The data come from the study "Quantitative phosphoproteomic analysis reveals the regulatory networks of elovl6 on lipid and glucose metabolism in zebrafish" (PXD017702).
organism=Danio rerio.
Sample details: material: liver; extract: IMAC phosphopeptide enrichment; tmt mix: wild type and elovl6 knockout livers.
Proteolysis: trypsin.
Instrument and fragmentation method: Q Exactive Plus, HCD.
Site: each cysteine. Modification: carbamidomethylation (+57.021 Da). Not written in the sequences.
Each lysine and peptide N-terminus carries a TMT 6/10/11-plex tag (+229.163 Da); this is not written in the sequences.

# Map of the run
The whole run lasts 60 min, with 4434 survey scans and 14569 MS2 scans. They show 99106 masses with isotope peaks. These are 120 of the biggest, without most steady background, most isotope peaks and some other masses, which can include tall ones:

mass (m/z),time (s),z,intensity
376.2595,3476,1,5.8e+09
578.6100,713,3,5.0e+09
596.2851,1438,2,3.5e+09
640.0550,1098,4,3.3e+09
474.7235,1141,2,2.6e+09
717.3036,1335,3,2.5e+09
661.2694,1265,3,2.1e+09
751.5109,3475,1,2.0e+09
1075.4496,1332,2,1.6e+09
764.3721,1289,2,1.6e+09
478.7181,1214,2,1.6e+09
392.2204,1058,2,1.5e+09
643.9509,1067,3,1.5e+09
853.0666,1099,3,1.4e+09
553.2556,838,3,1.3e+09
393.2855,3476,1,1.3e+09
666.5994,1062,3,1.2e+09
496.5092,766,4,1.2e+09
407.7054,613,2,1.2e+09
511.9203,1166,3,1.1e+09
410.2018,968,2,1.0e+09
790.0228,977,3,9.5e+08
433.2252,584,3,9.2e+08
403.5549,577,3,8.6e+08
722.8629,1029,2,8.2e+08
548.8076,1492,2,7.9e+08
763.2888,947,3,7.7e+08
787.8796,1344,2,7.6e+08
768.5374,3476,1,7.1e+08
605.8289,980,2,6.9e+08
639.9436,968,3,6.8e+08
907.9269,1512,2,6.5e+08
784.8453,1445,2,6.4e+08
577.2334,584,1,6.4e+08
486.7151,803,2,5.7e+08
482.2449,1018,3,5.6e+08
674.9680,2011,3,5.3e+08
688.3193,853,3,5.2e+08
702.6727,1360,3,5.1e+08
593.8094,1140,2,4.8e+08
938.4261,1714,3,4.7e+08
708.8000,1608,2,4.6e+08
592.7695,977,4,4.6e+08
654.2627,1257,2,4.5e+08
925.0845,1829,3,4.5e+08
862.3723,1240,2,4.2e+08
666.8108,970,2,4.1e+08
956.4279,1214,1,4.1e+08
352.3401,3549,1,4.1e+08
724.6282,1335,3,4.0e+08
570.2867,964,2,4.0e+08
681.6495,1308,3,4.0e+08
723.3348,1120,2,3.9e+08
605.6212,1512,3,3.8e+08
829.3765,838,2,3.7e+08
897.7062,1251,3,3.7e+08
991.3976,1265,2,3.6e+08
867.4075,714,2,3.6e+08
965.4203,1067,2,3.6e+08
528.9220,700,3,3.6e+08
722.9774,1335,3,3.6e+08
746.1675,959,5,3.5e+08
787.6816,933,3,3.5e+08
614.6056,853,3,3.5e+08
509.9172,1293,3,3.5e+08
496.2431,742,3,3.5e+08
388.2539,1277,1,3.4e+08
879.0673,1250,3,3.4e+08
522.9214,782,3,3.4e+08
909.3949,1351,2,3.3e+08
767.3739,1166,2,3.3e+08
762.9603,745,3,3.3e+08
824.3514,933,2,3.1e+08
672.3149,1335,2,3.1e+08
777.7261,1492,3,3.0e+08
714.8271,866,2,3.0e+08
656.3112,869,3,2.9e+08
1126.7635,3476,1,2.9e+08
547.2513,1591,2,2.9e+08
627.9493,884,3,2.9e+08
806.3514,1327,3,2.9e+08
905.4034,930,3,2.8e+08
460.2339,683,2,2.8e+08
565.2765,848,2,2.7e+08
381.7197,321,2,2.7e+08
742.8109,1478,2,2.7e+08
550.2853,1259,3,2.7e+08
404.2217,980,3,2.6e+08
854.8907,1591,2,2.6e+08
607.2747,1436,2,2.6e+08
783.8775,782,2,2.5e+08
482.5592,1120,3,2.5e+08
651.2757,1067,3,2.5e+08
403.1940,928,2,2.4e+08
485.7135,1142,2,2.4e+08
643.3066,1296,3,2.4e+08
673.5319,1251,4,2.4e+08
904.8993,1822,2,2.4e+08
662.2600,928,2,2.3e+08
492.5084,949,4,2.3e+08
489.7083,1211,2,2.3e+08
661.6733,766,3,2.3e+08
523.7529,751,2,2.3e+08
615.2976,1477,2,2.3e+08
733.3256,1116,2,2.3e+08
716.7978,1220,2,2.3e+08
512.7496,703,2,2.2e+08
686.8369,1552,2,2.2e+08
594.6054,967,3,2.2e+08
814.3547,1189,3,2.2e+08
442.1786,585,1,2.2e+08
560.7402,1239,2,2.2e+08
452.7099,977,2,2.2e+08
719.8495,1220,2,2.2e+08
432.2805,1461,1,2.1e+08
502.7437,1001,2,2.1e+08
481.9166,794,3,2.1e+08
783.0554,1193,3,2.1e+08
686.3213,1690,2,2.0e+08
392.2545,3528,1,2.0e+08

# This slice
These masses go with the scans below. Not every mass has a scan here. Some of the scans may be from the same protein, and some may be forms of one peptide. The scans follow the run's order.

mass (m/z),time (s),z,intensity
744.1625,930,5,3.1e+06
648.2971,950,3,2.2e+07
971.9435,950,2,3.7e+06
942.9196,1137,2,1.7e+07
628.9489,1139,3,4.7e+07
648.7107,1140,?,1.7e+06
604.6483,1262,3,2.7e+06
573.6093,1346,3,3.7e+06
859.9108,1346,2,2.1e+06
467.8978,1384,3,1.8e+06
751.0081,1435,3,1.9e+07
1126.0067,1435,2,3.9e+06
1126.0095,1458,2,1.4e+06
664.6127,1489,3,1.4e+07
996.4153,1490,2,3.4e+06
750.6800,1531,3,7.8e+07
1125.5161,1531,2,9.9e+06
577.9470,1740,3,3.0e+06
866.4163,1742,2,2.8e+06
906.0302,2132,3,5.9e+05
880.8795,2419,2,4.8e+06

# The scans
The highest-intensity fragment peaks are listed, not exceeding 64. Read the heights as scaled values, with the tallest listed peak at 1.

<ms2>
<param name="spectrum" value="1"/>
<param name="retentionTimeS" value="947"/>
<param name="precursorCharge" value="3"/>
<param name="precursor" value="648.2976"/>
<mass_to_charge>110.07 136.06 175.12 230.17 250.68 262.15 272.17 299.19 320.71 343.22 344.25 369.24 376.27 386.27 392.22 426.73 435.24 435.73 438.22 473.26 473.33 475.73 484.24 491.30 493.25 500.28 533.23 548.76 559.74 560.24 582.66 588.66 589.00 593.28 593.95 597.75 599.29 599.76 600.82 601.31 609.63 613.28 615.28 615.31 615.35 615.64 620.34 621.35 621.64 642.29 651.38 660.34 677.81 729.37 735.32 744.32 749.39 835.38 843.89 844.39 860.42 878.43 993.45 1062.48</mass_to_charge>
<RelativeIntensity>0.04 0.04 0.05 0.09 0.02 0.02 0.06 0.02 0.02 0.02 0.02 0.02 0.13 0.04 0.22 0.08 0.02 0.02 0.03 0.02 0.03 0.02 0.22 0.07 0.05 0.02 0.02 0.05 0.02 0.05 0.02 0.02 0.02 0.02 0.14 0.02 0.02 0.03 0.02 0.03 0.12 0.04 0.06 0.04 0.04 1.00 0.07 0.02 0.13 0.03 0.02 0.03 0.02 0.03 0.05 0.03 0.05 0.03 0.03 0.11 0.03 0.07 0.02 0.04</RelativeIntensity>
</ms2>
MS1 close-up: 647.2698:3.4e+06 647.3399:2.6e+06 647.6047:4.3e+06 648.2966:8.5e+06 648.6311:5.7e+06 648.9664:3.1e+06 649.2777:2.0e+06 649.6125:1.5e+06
Fragment annotation: 230.17 (tag ion) | 299.19 (b3^2) | 376.27 (y1) | 386.27 (b1) | 392.22 (b5^2) | 426.73 (b6-H3PO4^2) | 484.24 (b7-H3PO4^2) | 491.30 (y2) | 533.23 (b7^2) | 548.76 (b8-H3PO4^2) | 597.75 (b8^2) | 613.28 (b9-H3PO4^2) | 615.64 (parent-H3PO4^3) | 620.34 (y3) | 642.29 (parent-H2O^3) | 651.38 (b4-NH3) | 677.81 (b10-H3PO4^2) | 735.32 (b11-H3PO4^2) | 749.39 (y4) | 860.42 (y5-H2O) | 878.43 (y5) | 993.45 (y6) | 1062.48 (y7-H3PO4)
Candidate: RPNADS[Phospho]DEEEDK
Conf.: very high
From: Cleavage stimulation factor subunit 3 (cstf3, F1QIB2)

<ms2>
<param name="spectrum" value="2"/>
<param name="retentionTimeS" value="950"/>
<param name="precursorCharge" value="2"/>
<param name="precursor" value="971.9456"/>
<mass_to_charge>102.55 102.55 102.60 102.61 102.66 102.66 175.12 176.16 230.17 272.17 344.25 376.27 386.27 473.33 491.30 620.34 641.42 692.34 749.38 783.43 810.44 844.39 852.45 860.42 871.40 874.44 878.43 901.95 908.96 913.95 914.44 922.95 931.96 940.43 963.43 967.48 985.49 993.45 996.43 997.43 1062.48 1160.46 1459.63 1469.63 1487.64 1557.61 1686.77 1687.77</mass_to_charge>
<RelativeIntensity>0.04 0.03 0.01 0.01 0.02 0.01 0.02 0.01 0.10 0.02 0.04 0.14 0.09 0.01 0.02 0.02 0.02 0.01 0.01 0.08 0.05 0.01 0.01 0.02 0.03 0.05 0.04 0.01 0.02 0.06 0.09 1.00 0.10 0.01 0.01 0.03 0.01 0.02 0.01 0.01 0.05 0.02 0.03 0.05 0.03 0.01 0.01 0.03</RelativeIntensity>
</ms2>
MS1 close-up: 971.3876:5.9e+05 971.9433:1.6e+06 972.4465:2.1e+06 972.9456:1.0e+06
Same neutral mass as scan 1, at another charge and at about the same time. Recurring here: scan 1's b1, y1, y2, y3, y4, y5 and y6.
Fragment annotation: 230.17 (tag ion) | 376.27 (y1) | 386.27 (b1) | 491.30 (y2) | 620.34 (y3) | 749.38 (y4) | 783.43 (b5) | 852.45 (b6-H3PO4) | 860.42 (y5-H2O) | 878.43 (y5) | 922.95 (parent-H3PO4^2) | 963.43 (parent-NH3^2) | 967.48 (b7-H3PO4) | 993.45 (y6) | 1062.48 (y7-H3PO4) | 1160.46 (y7) | 1459.63 (y11-H3PO4) | 1469.63 (b11-H3PO4) | 1557.61 (y11)
Candidate: RPNADS[Phospho]DEEEDK
Conf.: very high
From: Cleavage stimulation factor subunit 3 (cstf3, F1QIB2)

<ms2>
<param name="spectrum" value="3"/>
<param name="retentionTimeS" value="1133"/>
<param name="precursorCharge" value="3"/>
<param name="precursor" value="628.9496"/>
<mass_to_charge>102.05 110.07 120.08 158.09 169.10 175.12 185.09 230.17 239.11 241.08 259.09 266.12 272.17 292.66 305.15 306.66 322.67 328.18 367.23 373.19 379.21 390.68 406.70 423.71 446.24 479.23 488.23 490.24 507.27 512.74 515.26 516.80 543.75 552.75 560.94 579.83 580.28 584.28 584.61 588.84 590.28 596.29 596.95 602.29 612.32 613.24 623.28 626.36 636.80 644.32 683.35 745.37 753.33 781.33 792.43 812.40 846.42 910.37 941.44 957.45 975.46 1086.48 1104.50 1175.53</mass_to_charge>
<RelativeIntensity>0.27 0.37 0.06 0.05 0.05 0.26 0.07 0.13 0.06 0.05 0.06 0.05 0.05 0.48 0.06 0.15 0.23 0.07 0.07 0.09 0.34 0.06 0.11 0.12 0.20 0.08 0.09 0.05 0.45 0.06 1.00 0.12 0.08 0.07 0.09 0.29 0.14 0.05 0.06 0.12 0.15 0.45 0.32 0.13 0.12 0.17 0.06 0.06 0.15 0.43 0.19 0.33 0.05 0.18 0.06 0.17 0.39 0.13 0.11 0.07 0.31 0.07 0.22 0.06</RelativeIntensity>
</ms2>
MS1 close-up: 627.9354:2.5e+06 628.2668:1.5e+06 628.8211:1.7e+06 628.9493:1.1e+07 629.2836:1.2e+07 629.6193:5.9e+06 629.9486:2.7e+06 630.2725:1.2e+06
Fragment annotation: 102.05 (imm. E) | 110.07 (imm. H) | 120.08 (imm. F) | 158.09 (y1-NH3) | 169.10 (internal PA) | 175.12 (y1) | 230.17 (tag ion) | 239.11 (internal TH) | 241.08 (internal EE-H2O) | 259.09 (internal EE) | 266.12 (internal HQ) | 322.67 (y5^2) | 373.19 (y6^2) | 379.21 (y3) | 423.71 (y7^2) | 446.24 (b2) | 479.23 (y8-H2O^2) | 488.23 (y8^2) | 490.24 (y4-NH3) | 507.27 (y4) | 515.26 (b3-H3PO4) | 543.75 (y9-H2O^2) | 552.75 (y9^2) | 596.29 (parent-H3PO4^3) | 612.32 (b4-H3PO4) | 613.24 (b3) | 623.28 (parent-NH3^3) | 636.80 (y11^2) | 644.32 (y5) | 683.35 (b5-H3PO4) | 745.37 (y6) | 753.33 (a5) | 781.33 (b5) | 812.40 (b6-H3PO4) | 846.42 (y7) | 910.37 (b6) | 941.44 (b7-H3PO4) | 957.45 (y8-H2O) | 975.46 (y8) | 1086.48 (y9-H2O) | 1104.50 (y9) | 1175.53 (y10)
Candidate: TDS[Phospho]PAEETTHQGFR
Conf.: very high
From: Protein PRRC2B isoform X1 (prrc2b, A0A8M2BJD6)

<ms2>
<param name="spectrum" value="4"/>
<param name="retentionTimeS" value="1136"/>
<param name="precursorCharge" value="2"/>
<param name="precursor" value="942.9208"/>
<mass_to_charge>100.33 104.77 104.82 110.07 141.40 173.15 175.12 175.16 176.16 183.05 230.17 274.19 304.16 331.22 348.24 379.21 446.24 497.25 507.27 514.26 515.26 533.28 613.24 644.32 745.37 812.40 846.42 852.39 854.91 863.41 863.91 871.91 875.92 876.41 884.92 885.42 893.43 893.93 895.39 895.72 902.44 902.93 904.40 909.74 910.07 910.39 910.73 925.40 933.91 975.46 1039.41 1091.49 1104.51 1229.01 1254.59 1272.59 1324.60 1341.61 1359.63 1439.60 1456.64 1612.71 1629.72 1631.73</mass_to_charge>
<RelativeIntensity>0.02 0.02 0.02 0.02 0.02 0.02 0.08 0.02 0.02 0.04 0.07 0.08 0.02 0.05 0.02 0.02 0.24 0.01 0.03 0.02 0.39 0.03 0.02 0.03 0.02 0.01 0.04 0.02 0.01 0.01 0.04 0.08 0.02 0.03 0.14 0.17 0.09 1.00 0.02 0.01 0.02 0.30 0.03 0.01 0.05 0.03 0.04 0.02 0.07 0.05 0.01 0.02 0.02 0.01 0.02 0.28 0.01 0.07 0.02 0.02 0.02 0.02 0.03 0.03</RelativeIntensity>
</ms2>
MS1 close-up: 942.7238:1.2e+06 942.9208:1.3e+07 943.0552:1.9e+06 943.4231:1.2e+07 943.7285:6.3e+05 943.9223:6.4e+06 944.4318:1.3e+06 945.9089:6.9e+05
The same neutral mass as scan 3, in a different charge state and at about the same time. Recurring here: that scan's y1, y3, y4, y5, y6, y7, y8 and y9.
Fragment annotation: 110.07 (imm. H) | 175.12 (y1) | 230.17 (tag ion) | 331.22 (b1) | 379.21 (y3) | 446.24 (b2) | 507.27 (y4) | 515.26 (b3-H3PO4) | 613.24 (b3) | 644.32 (y5) | 745.37 (y6) | 812.40 (b6-H3PO4) | 846.42 (y7) | 893.93 (parent-H3PO4^2) | 933.91 (parent-H2O^2) | 975.46 (y8) | 1039.41 (b7) | 1104.51 (y9) | 1254.59 (y11-H2O) | 1272.59 (y11) | 1341.61 (y12-H3PO4) | 1439.60 (y12) | 1456.64 (y13-H3PO4)
Candidate: TDS[Phospho]PAEETTHQGFR
Conf.: very high
From: Protein PRRC2B isoform X1 (prrc2b, A0A8M2BJD6)

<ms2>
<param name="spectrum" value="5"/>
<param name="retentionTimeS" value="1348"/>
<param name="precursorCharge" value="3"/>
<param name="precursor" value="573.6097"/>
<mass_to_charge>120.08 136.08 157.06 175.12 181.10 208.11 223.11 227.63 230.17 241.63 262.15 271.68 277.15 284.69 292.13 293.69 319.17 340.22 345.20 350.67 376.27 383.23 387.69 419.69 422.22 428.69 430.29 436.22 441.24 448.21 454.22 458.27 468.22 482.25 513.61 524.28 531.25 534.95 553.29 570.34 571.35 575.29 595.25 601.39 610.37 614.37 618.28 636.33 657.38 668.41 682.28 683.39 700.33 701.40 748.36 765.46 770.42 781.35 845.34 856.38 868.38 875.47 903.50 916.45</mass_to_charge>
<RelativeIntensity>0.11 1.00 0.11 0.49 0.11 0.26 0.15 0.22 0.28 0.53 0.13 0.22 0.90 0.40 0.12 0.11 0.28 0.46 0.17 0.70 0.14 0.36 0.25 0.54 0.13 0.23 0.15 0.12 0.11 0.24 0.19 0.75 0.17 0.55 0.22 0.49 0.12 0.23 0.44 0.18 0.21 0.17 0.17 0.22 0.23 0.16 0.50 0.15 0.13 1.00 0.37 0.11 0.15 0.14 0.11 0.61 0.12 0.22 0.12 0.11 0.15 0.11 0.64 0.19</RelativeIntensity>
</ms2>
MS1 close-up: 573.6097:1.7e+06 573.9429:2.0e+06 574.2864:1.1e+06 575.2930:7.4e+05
Fragment annotation: 175.12 (y1) | 230.17 (tag ion) | 241.63 (b2^2) | 262.15 (y2) | 277.15 (b3^2) | 345.20 (b1) | 350.67 (b4^2) | 383.23 (y7^2) | 428.69 (b6-H3PO4^2) | 441.24 (y4-NH3) | 458.27 (y4) | 482.25 (b2) | 553.29 (b3) | 571.35 (y5) | 636.33 (b4-CH4SO) | 668.41 (y6) | 700.33 (b4) | 765.46 (y7) | 856.38 (b6-H3PO4)
Candidate: DHAM[Oxidation]SS[Phospho]PPLPVSR
Conf.: high
Other possibilities: DHAM[Oxidation]S[Phospho]SPPLPVSR (very low)
Same sequence; the site is what is uncertain.
From: TBC1 domain family member 5 isoform X1 (tbc1d5, A0AC58HXK9)

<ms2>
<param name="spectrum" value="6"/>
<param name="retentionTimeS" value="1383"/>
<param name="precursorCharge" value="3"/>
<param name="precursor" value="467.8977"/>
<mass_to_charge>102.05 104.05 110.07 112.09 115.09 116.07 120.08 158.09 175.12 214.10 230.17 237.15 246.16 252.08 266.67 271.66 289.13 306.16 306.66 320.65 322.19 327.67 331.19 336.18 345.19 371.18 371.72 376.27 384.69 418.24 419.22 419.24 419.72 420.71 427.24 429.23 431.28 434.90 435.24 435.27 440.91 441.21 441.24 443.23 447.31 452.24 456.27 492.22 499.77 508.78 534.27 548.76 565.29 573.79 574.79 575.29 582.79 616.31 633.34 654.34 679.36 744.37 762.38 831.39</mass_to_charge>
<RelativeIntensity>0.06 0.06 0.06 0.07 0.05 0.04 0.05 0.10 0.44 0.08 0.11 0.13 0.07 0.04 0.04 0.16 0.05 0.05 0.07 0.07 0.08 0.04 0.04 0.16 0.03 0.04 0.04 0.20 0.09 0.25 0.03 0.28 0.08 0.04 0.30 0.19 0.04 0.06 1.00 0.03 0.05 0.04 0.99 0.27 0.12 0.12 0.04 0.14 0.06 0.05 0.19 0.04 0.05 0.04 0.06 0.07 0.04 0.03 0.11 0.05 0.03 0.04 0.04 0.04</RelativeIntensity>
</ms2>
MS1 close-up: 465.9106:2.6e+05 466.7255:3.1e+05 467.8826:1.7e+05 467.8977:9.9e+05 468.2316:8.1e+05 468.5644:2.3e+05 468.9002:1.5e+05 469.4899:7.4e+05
Fragment annotation: 102.05 (imm. E) | 104.05 (imm. M) | 112.09 (imm. R-NH3) | 158.09 (y1-NH3) | 175.12 (y1) | 230.17 (tag ion) | 237.15 (b2^2) | 271.66 (b3-H3PO4^2) | 289.13 (y2-NH3) | 306.16 (y2) | 320.65 (b3^2) | 336.18 (b4-H3PO4^2) | 419.24 (y3) | 435.24 (parent-H3PO4^3) | 443.23 (b6-H3PO4^2) | 456.27 (b2-NH3) | 492.22 (b6^2) | 499.77 (b7-H3PO4^2) | 534.27 (y4) | 548.76 (b7^2) | 565.29 (b8-H3PO4^2) | 616.31 (y5-NH3) | 633.34 (y5) | 744.37 (y6-H2O) | 762.38 (y6) | 831.39 (y7-H3PO4)
Candidate: SRS[Phospho]EVDLMR
Conf.: very high
From: GMP reductase (gmpr2, Q1RLT1)

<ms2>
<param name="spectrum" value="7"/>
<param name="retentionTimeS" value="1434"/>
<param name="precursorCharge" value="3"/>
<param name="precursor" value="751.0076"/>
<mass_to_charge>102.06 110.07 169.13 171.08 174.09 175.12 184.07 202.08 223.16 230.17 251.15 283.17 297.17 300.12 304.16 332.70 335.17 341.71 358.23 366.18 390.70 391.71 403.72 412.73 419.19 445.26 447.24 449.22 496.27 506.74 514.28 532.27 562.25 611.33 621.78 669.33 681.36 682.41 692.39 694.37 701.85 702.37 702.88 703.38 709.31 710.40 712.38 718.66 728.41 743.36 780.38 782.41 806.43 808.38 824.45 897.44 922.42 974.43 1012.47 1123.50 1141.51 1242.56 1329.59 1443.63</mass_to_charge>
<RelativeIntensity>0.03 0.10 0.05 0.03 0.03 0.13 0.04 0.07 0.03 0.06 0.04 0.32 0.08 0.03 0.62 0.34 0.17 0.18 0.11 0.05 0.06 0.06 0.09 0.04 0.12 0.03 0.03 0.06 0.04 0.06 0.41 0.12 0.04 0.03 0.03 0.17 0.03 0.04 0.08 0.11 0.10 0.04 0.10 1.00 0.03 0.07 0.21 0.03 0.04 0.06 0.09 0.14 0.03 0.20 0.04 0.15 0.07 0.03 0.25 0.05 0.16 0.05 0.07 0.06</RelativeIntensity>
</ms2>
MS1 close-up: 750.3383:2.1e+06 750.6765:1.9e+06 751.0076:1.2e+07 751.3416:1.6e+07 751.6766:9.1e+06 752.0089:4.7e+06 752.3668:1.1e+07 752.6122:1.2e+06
Fragment annotation: 102.06 (imm. E) | 110.07 (imm. H) | 174.09 (internal NS-CO) | 175.12 (y1) | 184.07 (internal NS-H2O) | 202.08 (internal NS) | 223.16 (internal IH-CO) | 230.17 (tag ion) | 251.15 (internal IH) | 304.16 (y2) | 335.17 (y5^2) | 358.23 (b1) | 366.18 (internal DIH) | 391.71 (y6^2) | 419.19 (y3) | 445.26 (b2) | 449.22 (y7^2) | 506.74 (y8^2) | 514.28 (b3-H3PO4) | 532.27 (y4) | 562.25 (y9-H2O^2) | 611.33 (b4-H3PO4) | 621.78 (y10^2) | 669.33 (y5) | 709.31 (b4) | 710.40 (b5-H3PO4) | 780.38 (a5) | 782.41 (y6) | 808.38 (b5) | 824.45 (b6-H3PO4) | 897.44 (y7) | 922.42 (b6) | 974.43 (b15^2) | 1012.47 (y8) | 1123.50 (y9-H2O) | 1141.51 (y9) | 1242.56 (y10) | 1329.59 (y11) | 1443.63 (y12)
Candidate: QSS[Phospho]PVNSTEN[Deamidated]DIHIDER
Conf.: high
From: Eukaryotic translation initiation factor 4E type 3 (eif4e3, Q66HY7)

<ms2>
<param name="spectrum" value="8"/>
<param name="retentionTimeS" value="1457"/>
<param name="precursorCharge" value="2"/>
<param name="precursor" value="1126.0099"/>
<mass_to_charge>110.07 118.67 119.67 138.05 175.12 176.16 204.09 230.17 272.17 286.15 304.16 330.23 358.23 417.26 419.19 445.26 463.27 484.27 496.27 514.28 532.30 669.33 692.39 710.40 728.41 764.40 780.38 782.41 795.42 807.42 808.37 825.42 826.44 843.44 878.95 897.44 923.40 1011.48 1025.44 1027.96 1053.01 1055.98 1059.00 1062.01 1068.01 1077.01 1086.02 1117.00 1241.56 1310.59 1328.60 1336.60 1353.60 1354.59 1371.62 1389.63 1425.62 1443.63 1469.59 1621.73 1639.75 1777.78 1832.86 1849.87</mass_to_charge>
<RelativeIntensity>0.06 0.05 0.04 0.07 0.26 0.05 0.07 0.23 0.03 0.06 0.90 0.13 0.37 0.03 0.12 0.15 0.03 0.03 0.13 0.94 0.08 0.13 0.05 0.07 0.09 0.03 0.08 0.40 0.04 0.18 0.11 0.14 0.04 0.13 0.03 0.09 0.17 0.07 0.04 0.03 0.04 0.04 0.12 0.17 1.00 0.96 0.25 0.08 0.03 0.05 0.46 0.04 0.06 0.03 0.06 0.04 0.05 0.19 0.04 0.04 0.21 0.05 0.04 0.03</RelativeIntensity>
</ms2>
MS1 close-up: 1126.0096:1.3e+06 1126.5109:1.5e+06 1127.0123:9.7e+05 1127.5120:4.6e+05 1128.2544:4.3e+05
Same neutral mass as scan 7, in a different charge state and at about the same time. A modification may sit on another residue here, which would move the fragments between the two sites. Recurring here: that scan's b2, y1, y2, y3, y5, y6, y7 and y12.
Fragment annotation: 110.07 (imm. H) | 175.12 (y1) | 230.17 (tag ion) | 286.15 (y2-H2O) | 304.16 (y2) | 330.23 (a1) | 358.23 (b1) | 417.26 (a2) | 419.19 (y3) | 445.26 (b2) | 514.28 (b3-H3PO4) | 669.33 (y5) | 710.40 (b5-H3PO4) | 764.40 (y6-H2O) | 782.41 (y6) | 825.42 (b6-H3PO4) | 897.44 (y7) | 923.40 (b6) | 1011.48 (y8) | 1077.01 (parent-H3PO4^2) | 1117.00 (parent-H2O^2) | 1241.56 (y10) | 1310.59 (y11-H2O) | 1328.60 (y11) | 1371.62 (b11-H3PO4) | 1425.62 (y12-H2O) | 1443.63 (y12) | 1469.59 (b11) | 1621.73 (y14-H2O) | 1639.75 (y14) | 1849.87 (b15-H3PO4)
Candidate: QSS[Phospho]PVN[Deamidated]STENDIHIDER
Conf.: high
From: Eukaryotic translation initiation factor 4E type 3 (eif4e3, Q66HY7)

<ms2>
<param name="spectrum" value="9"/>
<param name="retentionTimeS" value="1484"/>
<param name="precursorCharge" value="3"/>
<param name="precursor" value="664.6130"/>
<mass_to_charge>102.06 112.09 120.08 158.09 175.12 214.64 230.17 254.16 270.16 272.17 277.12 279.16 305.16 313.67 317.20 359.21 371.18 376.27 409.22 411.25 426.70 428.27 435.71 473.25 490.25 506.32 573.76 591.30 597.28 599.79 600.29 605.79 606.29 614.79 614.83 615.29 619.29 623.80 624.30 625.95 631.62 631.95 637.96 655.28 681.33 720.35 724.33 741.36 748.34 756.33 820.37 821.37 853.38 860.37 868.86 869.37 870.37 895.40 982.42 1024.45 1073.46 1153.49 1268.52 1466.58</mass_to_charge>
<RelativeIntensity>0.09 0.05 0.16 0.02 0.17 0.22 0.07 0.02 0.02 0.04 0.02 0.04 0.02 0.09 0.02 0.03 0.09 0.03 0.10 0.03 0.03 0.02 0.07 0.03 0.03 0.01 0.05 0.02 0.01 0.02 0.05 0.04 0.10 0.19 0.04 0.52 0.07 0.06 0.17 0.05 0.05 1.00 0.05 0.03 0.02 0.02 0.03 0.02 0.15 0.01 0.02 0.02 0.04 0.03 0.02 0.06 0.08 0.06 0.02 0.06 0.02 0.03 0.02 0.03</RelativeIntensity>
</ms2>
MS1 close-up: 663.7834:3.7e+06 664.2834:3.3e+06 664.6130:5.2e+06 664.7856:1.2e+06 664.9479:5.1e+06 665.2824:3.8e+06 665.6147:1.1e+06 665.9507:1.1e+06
Fragment annotation: 102.06 (imm. E) | 112.09 (imm. R-NH3) | 120.08 (imm. F) | 158.09 (y1-NH3) | 175.12 (y1) | 214.64 (y3^2) | 230.17 (tag ion) | 254.16 (internal PR) | 270.16 (y4-H2O^2) | 277.12 (internal EF) | 279.16 (y4^2) | 313.67 (y5-H3PO4^2) | 359.21 (b1) | 371.18 (y6-H3PO4^2) | 411.25 (y3-NH3) | 428.27 (y3) | 435.71 (y7-H3PO4^2) | 490.25 (b2) | 573.76 (y9-H3PO4^2) | 591.30 (a3) | 619.29 (b3) | 631.95 (parent-H3PO4^3) | 720.35 (a4) | 741.36 (y6-H3PO4) | 748.34 (b4) | 860.37 (b12-H3PO4^2) | 895.40 (b5) | 1024.45 (b6) | 1153.49 (b7) | 1268.52 (b8) | 1466.58 (b10-H3PO4)
Candidate: EMEEFEEDS[Phospho]EPRR
Conf.: very high
From: 45 kDa calcium-binding protein (sdf4, Q7ZUC2)

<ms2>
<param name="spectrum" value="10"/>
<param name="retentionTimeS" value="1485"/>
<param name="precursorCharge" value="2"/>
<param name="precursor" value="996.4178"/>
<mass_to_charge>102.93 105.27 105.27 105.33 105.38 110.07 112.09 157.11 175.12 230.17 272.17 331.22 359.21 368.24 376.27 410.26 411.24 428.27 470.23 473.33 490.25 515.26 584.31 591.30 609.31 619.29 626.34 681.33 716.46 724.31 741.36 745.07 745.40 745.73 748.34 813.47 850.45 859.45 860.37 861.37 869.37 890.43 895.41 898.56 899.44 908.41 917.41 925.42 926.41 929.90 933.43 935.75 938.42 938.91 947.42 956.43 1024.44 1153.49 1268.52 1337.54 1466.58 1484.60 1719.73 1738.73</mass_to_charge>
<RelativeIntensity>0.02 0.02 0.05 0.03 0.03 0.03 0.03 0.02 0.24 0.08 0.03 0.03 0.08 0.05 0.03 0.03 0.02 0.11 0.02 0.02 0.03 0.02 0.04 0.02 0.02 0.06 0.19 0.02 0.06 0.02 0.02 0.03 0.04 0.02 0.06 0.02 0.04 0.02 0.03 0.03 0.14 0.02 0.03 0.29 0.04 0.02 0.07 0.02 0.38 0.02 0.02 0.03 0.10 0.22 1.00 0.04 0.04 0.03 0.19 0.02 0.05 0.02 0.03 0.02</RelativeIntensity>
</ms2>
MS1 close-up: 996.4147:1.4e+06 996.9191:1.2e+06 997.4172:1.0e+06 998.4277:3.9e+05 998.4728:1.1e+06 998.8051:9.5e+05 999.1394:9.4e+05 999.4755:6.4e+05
The same neutral mass as scan 9, at another charge and at about the same time. The peaks in common include scan 9's b3, b4, b5, b6, b7, b8, y1 and y3.
Fragment annotation: 112.09 (imm. R-NH3) | 157.11 (y1-H2O) | 175.12 (y1) | 230.17 (tag ion) | 331.22 (y2) | 359.21 (b1) | 410.26 (y3-H2O) | 411.24 (y3-NH3) | 428.27 (y3) | 490.25 (b2) | 591.30 (a3) | 619.29 (b3) | 626.34 (y5-H3PO4) | 724.31 (y5) | 741.36 (y6-H3PO4) | 748.34 (b4) | 860.37 (b12-H3PO4^2) | 895.41 (b5) | 947.42 (parent-H3PO4^2) | 1024.44 (b6) | 1153.49 (b7) | 1268.52 (b8) | 1337.54 (b9-H3PO4) | 1466.58 (b10-H3PO4) | 1719.73 (b12-H3PO4)
Candidate: EMEEFEEDS[Phospho]EPRR
Conf.: very high
From: 45 kDa calcium-binding protein (sdf4, Q7ZUC2)

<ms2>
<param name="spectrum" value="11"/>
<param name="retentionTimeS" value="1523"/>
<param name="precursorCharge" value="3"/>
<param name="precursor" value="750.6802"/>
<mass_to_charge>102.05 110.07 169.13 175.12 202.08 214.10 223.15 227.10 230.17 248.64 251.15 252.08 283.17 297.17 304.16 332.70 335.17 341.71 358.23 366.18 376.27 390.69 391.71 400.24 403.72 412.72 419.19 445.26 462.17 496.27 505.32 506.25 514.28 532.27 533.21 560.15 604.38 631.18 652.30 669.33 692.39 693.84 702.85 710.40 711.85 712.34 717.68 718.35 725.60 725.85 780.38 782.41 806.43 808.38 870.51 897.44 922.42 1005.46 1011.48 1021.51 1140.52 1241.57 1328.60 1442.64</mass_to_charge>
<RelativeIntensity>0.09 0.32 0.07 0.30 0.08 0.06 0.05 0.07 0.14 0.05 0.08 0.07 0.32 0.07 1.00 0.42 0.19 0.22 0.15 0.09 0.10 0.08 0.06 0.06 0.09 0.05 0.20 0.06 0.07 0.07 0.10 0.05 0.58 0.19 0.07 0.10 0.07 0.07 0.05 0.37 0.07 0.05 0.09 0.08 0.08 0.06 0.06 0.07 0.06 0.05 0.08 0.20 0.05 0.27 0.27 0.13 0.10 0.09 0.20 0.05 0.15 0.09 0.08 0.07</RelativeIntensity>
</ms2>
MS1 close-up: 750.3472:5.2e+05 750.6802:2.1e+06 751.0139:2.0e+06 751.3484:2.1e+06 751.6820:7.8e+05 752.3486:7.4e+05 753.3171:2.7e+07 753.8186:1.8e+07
Relative to scan 7, this peptide measures about 0.98 Da lighter. Recurring here: that scan's y2, y3, y4, y5, y5^2, y6, y6^2 and y7. Shifted by that mass, divided by the ion's charge: that scan's y8 to 1011.48, y8^2 to 506.25, y9 to 1140.52, y10 to 1241.57, y11 to 1328.60.
Fragment annotation: 102.05 (imm. E) | 110.07 (imm. H) | 175.12 (y1) | 202.08 (internal NS) | 223.15 (internal IH-CO) | 230.17 (tag ion) | 251.15 (internal IH) | 304.16 (y2) | 335.17 (y5^2) | 358.23 (b1) | 366.18 (internal DIH) | 391.71 (y6^2) | 419.19 (y3) | 445.26 (b2) | 506.25 (y8^2) | 514.28 (b3-H3PO4) | 532.27 (y4) | 652.30 (y5-NH3) | 669.33 (y5) | 710.40 (b5-H3PO4) | 780.38 (a5) | 782.41 (y6) | 808.38 (b5) | 897.44 (y7) | 922.42 (b6) | 1011.48 (y8) | 1140.52 (y9) | 1241.57 (y10) | 1328.60 (y11) | 1442.64 (y12)
Candidate: QSS[Phospho]PVNSTENDIHIDER
Conf.: very high
From: Eukaryotic translation initiation factor 4E type 3 (eif4e3, Q66HY7)

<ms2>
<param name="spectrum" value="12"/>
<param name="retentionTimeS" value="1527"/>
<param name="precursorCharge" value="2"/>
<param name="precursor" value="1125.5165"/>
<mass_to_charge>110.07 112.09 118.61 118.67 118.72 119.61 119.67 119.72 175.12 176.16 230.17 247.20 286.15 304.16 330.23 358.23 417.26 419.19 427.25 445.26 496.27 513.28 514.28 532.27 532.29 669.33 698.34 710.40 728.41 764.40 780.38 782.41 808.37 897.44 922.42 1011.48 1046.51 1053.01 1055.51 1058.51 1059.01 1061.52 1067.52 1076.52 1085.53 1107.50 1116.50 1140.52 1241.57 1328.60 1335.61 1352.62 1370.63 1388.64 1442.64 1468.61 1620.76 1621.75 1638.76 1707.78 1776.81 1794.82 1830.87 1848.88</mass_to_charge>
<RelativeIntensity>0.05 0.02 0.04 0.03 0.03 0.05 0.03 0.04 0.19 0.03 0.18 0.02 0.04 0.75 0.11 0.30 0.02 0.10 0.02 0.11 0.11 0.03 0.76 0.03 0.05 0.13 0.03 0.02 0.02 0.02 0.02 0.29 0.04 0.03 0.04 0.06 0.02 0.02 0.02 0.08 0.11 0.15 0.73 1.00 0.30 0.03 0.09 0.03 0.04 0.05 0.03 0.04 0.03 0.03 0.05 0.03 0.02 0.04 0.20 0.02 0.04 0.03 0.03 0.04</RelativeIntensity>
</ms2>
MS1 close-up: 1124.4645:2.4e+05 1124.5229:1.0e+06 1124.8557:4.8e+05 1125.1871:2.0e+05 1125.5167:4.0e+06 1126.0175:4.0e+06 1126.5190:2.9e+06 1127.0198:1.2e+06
Same neutral mass as scan 11, in a different charge state and at about the same time. Shared peaks include scan 11's y5, y6, y7, y8, y9, y10, y11 and y12.
Fragment annotation: 110.07 (imm. H) | 112.09 (imm. R-NH3) | 175.12 (y1) | 230.17 (tag ion) | 286.15 (y2-H2O) | 304.16 (y2) | 330.23 (a1) | 358.23 (b1) | 417.26 (a2) | 419.19 (y3) | 427.25 (b2-H2O) | 445.26 (b2) | 514.28 (b3-H3PO4) | 532.27 (y4) | 669.33 (y5) | 710.40 (b5-H3PO4) | 764.40 (y6-H2O) | 780.38 (a5) | 782.41 (y6) | 808.37 (b5) | 897.44 (y7) | 922.42 (b6) | 1011.48 (y8) | 1076.52 (parent-H3PO4^2) | 1116.50 (parent-H2O^2) | 1140.52 (y9) | 1241.57 (y10) | 1328.60 (y11) | 1370.63 (b11-H3PO4) | 1442.64 (y12) | 1468.61 (b11) | 1620.76 (b13-H3PO4) | 1621.75 (y14-NH3) | 1638.76 (y14) | 1707.78 (y15-H3PO4) | 1794.82 (y16-H3PO4) | 1848.88 (b15-H3PO4)
Candidate: QSS[Phospho]PVNSTENDIHIDER
Conf.: very high
From: Eukaryotic translation initiation factor 4E type 3 (eif4e3, Q66HY7)

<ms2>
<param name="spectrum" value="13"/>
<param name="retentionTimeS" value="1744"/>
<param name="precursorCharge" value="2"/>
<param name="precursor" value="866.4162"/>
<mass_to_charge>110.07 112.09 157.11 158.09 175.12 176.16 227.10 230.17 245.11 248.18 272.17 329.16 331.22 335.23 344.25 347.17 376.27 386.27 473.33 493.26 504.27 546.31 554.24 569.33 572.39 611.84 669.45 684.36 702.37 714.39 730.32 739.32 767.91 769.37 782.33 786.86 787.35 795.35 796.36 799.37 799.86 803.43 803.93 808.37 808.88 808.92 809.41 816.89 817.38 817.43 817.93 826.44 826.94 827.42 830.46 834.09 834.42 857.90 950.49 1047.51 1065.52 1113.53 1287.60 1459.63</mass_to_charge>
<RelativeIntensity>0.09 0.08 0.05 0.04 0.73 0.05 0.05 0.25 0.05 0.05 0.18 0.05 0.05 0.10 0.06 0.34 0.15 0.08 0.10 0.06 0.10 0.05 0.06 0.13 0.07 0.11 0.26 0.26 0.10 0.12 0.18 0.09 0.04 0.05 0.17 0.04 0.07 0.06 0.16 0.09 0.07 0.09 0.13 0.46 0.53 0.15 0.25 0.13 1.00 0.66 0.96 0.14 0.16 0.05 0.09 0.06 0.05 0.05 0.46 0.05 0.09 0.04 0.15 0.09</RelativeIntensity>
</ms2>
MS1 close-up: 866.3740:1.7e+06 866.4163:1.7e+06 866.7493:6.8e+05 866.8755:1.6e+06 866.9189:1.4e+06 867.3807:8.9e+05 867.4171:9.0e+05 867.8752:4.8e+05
Fragment annotation: 112.09 (imm. R-NH3) | 157.11 (y1-H2O) | 158.09 (y1-NH3) | 175.12 (y1) | 230.17 (tag ion) | 386.27 (b1) | 504.27 (y4) | 569.33 (b3-H3PO4) | 684.36 (b4-H3PO4) | 782.33 (b4) | 817.43 (parent-H3PO4^2) | 817.93 (parent-H3PO4^2 isotope) | 857.90 (parent-NH3^2) | 950.49 (y8) | 1047.51 (y9-H2O) | 1065.52 (y9)
Candidate: RNS[Phospho]DGFIETVER
Conf.: high
From: Nicotinamide phosphoribosyltransferase (nampt2, F1RDZ8)

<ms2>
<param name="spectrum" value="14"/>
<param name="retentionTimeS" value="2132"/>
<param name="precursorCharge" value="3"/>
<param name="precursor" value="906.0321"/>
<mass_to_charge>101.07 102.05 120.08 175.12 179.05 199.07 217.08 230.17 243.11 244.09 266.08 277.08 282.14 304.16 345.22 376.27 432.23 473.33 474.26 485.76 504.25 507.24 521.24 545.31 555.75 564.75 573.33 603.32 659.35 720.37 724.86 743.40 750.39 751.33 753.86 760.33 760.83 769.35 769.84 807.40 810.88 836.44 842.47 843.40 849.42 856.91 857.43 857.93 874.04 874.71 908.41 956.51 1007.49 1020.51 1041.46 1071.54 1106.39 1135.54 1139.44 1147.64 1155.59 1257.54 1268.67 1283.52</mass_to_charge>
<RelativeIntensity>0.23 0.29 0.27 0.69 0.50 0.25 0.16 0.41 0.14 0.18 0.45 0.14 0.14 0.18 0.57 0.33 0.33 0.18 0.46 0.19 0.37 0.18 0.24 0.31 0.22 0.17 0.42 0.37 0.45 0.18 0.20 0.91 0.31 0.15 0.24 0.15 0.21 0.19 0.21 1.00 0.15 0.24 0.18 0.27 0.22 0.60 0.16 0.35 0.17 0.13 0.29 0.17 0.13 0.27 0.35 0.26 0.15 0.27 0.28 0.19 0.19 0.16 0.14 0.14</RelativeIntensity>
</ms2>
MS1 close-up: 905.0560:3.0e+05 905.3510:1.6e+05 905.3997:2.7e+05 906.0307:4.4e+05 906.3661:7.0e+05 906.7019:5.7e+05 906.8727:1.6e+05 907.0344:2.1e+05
Fragment annotation: 101.07 (imm. Q) | 102.05 (imm. E) | 175.12 (y1) | 230.17 (tag ion) | 345.22 (y3) | 432.23 (b2) | 474.26 (y4) | 545.31 (b3) | 573.33 (y5) | 659.35 (b4) | 720.37 (y6) | 743.40 (y7-CH4SO) | 807.40 (y7) | 842.47 (y8-CH4SO) | 843.40 (b6-H3PO4) | 956.51 (y9-CH4SO) | 1020.51 (y9) | 1071.54 (y10-CH4SO) | 1135.54 (y10) | 1139.44 (b8-H3PO4)
Candidate: SDLNS[Phospho]DS[Phospho]ESEQDNVSM[Oxidation]VEGLR
Conf.: moderate
Other possibilities: SDLNS[Phospho]DSES[Phospho]EQDNVSM[Oxidation]VEGLR (very low)
Same sequence; the site is what is uncertain.
From: SHC SH2-domain binding protein 1 (shcbp1, Q6PFI4)

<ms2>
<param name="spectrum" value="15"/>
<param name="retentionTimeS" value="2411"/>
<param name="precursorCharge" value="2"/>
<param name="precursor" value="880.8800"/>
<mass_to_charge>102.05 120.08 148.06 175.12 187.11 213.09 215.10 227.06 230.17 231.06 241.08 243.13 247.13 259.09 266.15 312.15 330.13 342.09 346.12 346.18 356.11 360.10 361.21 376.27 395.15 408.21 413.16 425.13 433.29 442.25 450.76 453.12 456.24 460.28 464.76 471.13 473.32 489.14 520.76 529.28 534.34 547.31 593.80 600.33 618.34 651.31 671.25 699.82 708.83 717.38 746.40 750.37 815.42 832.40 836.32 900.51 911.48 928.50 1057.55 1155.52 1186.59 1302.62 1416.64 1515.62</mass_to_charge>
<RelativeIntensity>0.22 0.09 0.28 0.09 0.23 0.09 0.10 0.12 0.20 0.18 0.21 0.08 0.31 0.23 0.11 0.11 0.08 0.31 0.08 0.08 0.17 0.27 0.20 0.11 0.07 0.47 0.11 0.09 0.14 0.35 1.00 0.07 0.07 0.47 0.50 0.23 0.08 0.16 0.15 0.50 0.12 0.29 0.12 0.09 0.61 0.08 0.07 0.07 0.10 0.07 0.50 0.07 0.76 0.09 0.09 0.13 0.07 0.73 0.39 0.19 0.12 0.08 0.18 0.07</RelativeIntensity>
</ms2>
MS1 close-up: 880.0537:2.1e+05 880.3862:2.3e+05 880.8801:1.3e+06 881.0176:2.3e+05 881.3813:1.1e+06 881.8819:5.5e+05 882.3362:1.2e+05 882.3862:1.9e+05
Fragment annotation: 102.05 (imm. E) | 148.06 (y1) | 230.17 (tag ion) | 247.13 (y2) | 330.13 (internal DDV) | 342.09 (internal EDD-H2O) | 360.10 (internal EDD) | 361.21 (b1) | 460.28 (b2) | 489.14 (internal EEDD) | 547.31 (b3) | 600.33 (b4-H2O) | 618.34 (b4) | 746.40 (b5) | 815.42 (b6-H3PO4) | 928.50 (b7-H3PO4) | 1057.55 (b8-H3PO4) | 1155.52 (b8) | 1186.59 (b9-H3PO4) | 1416.64 (b11-H3PO4)
Candidate: MVSAQS[Phospho]LEEDDVE
Conf.: very high
From: Translocase of outer mitochondrial membrane 20 (tomm20a, A0AB40ED33)

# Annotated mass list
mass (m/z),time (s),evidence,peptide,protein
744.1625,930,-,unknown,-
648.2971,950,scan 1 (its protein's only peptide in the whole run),RPNADS[Phospho]DEEEDK,cstf3 (rests on one peptide)
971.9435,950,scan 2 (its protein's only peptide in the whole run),RPNADS[Phospho]DEEEDK,cstf3 (rests on one peptide)
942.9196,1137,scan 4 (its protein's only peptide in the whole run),TDS[Phospho]PAEETTHQGFR,prrc2b (rests on one peptide)
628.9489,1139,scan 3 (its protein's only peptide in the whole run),TDS[Phospho]PAEETTHQGFR,prrc2b (rests on one peptide)
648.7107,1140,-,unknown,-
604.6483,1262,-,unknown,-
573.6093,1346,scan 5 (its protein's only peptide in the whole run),DHAM[Oxidation]SS[Phospho]PPLPVSR (site uncertain),tbc1d5 (rests on one peptide)
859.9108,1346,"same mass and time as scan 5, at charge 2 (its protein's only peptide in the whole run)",DHAM[Oxidation]SS[Phospho]PPLPVSR (site uncertain),tbc1d5 (rests on one peptide)
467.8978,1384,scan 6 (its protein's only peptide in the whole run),SRS[Phospho]EVDLMR,gmpr2 (rests on one peptide)
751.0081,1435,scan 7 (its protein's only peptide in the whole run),QSS[Phospho]PVNSTEN[Deamidated]DIHIDER,eif4e3 (rests on one peptide)
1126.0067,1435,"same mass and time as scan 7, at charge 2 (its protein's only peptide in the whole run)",QSS[Phospho]PVNSTEN[Deamidated]DIHIDER,eif4e3 (rests on one peptide)
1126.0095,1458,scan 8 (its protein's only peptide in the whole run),QSS[Phospho]PVN[Deamidated]STENDIHIDER,eif4e3 (rests on one peptide)
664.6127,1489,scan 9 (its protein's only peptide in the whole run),EMEEFEEDS[Phospho]EPRR,sdf4 (rests on one peptide)
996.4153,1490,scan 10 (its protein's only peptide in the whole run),EMEEFEEDS[Phospho]EPRR,sdf4 (rests on one peptide)
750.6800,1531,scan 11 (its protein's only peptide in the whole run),QSS[Phospho]PVNSTENDIHIDER,eif4e3 (rests on one peptide)
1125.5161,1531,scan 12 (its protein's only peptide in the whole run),QSS[Phospho]PVNSTENDIHIDER,eif4e3 (rests on one peptide)
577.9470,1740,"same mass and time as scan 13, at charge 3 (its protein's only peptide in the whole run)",RNS[Phospho]DGFIETVER,nampt2 (rests on one peptide)
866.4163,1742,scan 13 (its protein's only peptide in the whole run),RNS[Phospho]DGFIETVER,nampt2 (rests on one peptide)
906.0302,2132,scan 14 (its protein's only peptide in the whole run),SDLNS[Phospho]DS[Phospho]ESEQDNVSM[Oxidation]VEGLR (site uncertain),shcbp1 (rests on one peptide)
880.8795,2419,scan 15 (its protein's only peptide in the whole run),MVSAQS[Phospho]LEEDDVE,tomm20a (rests on one peptide)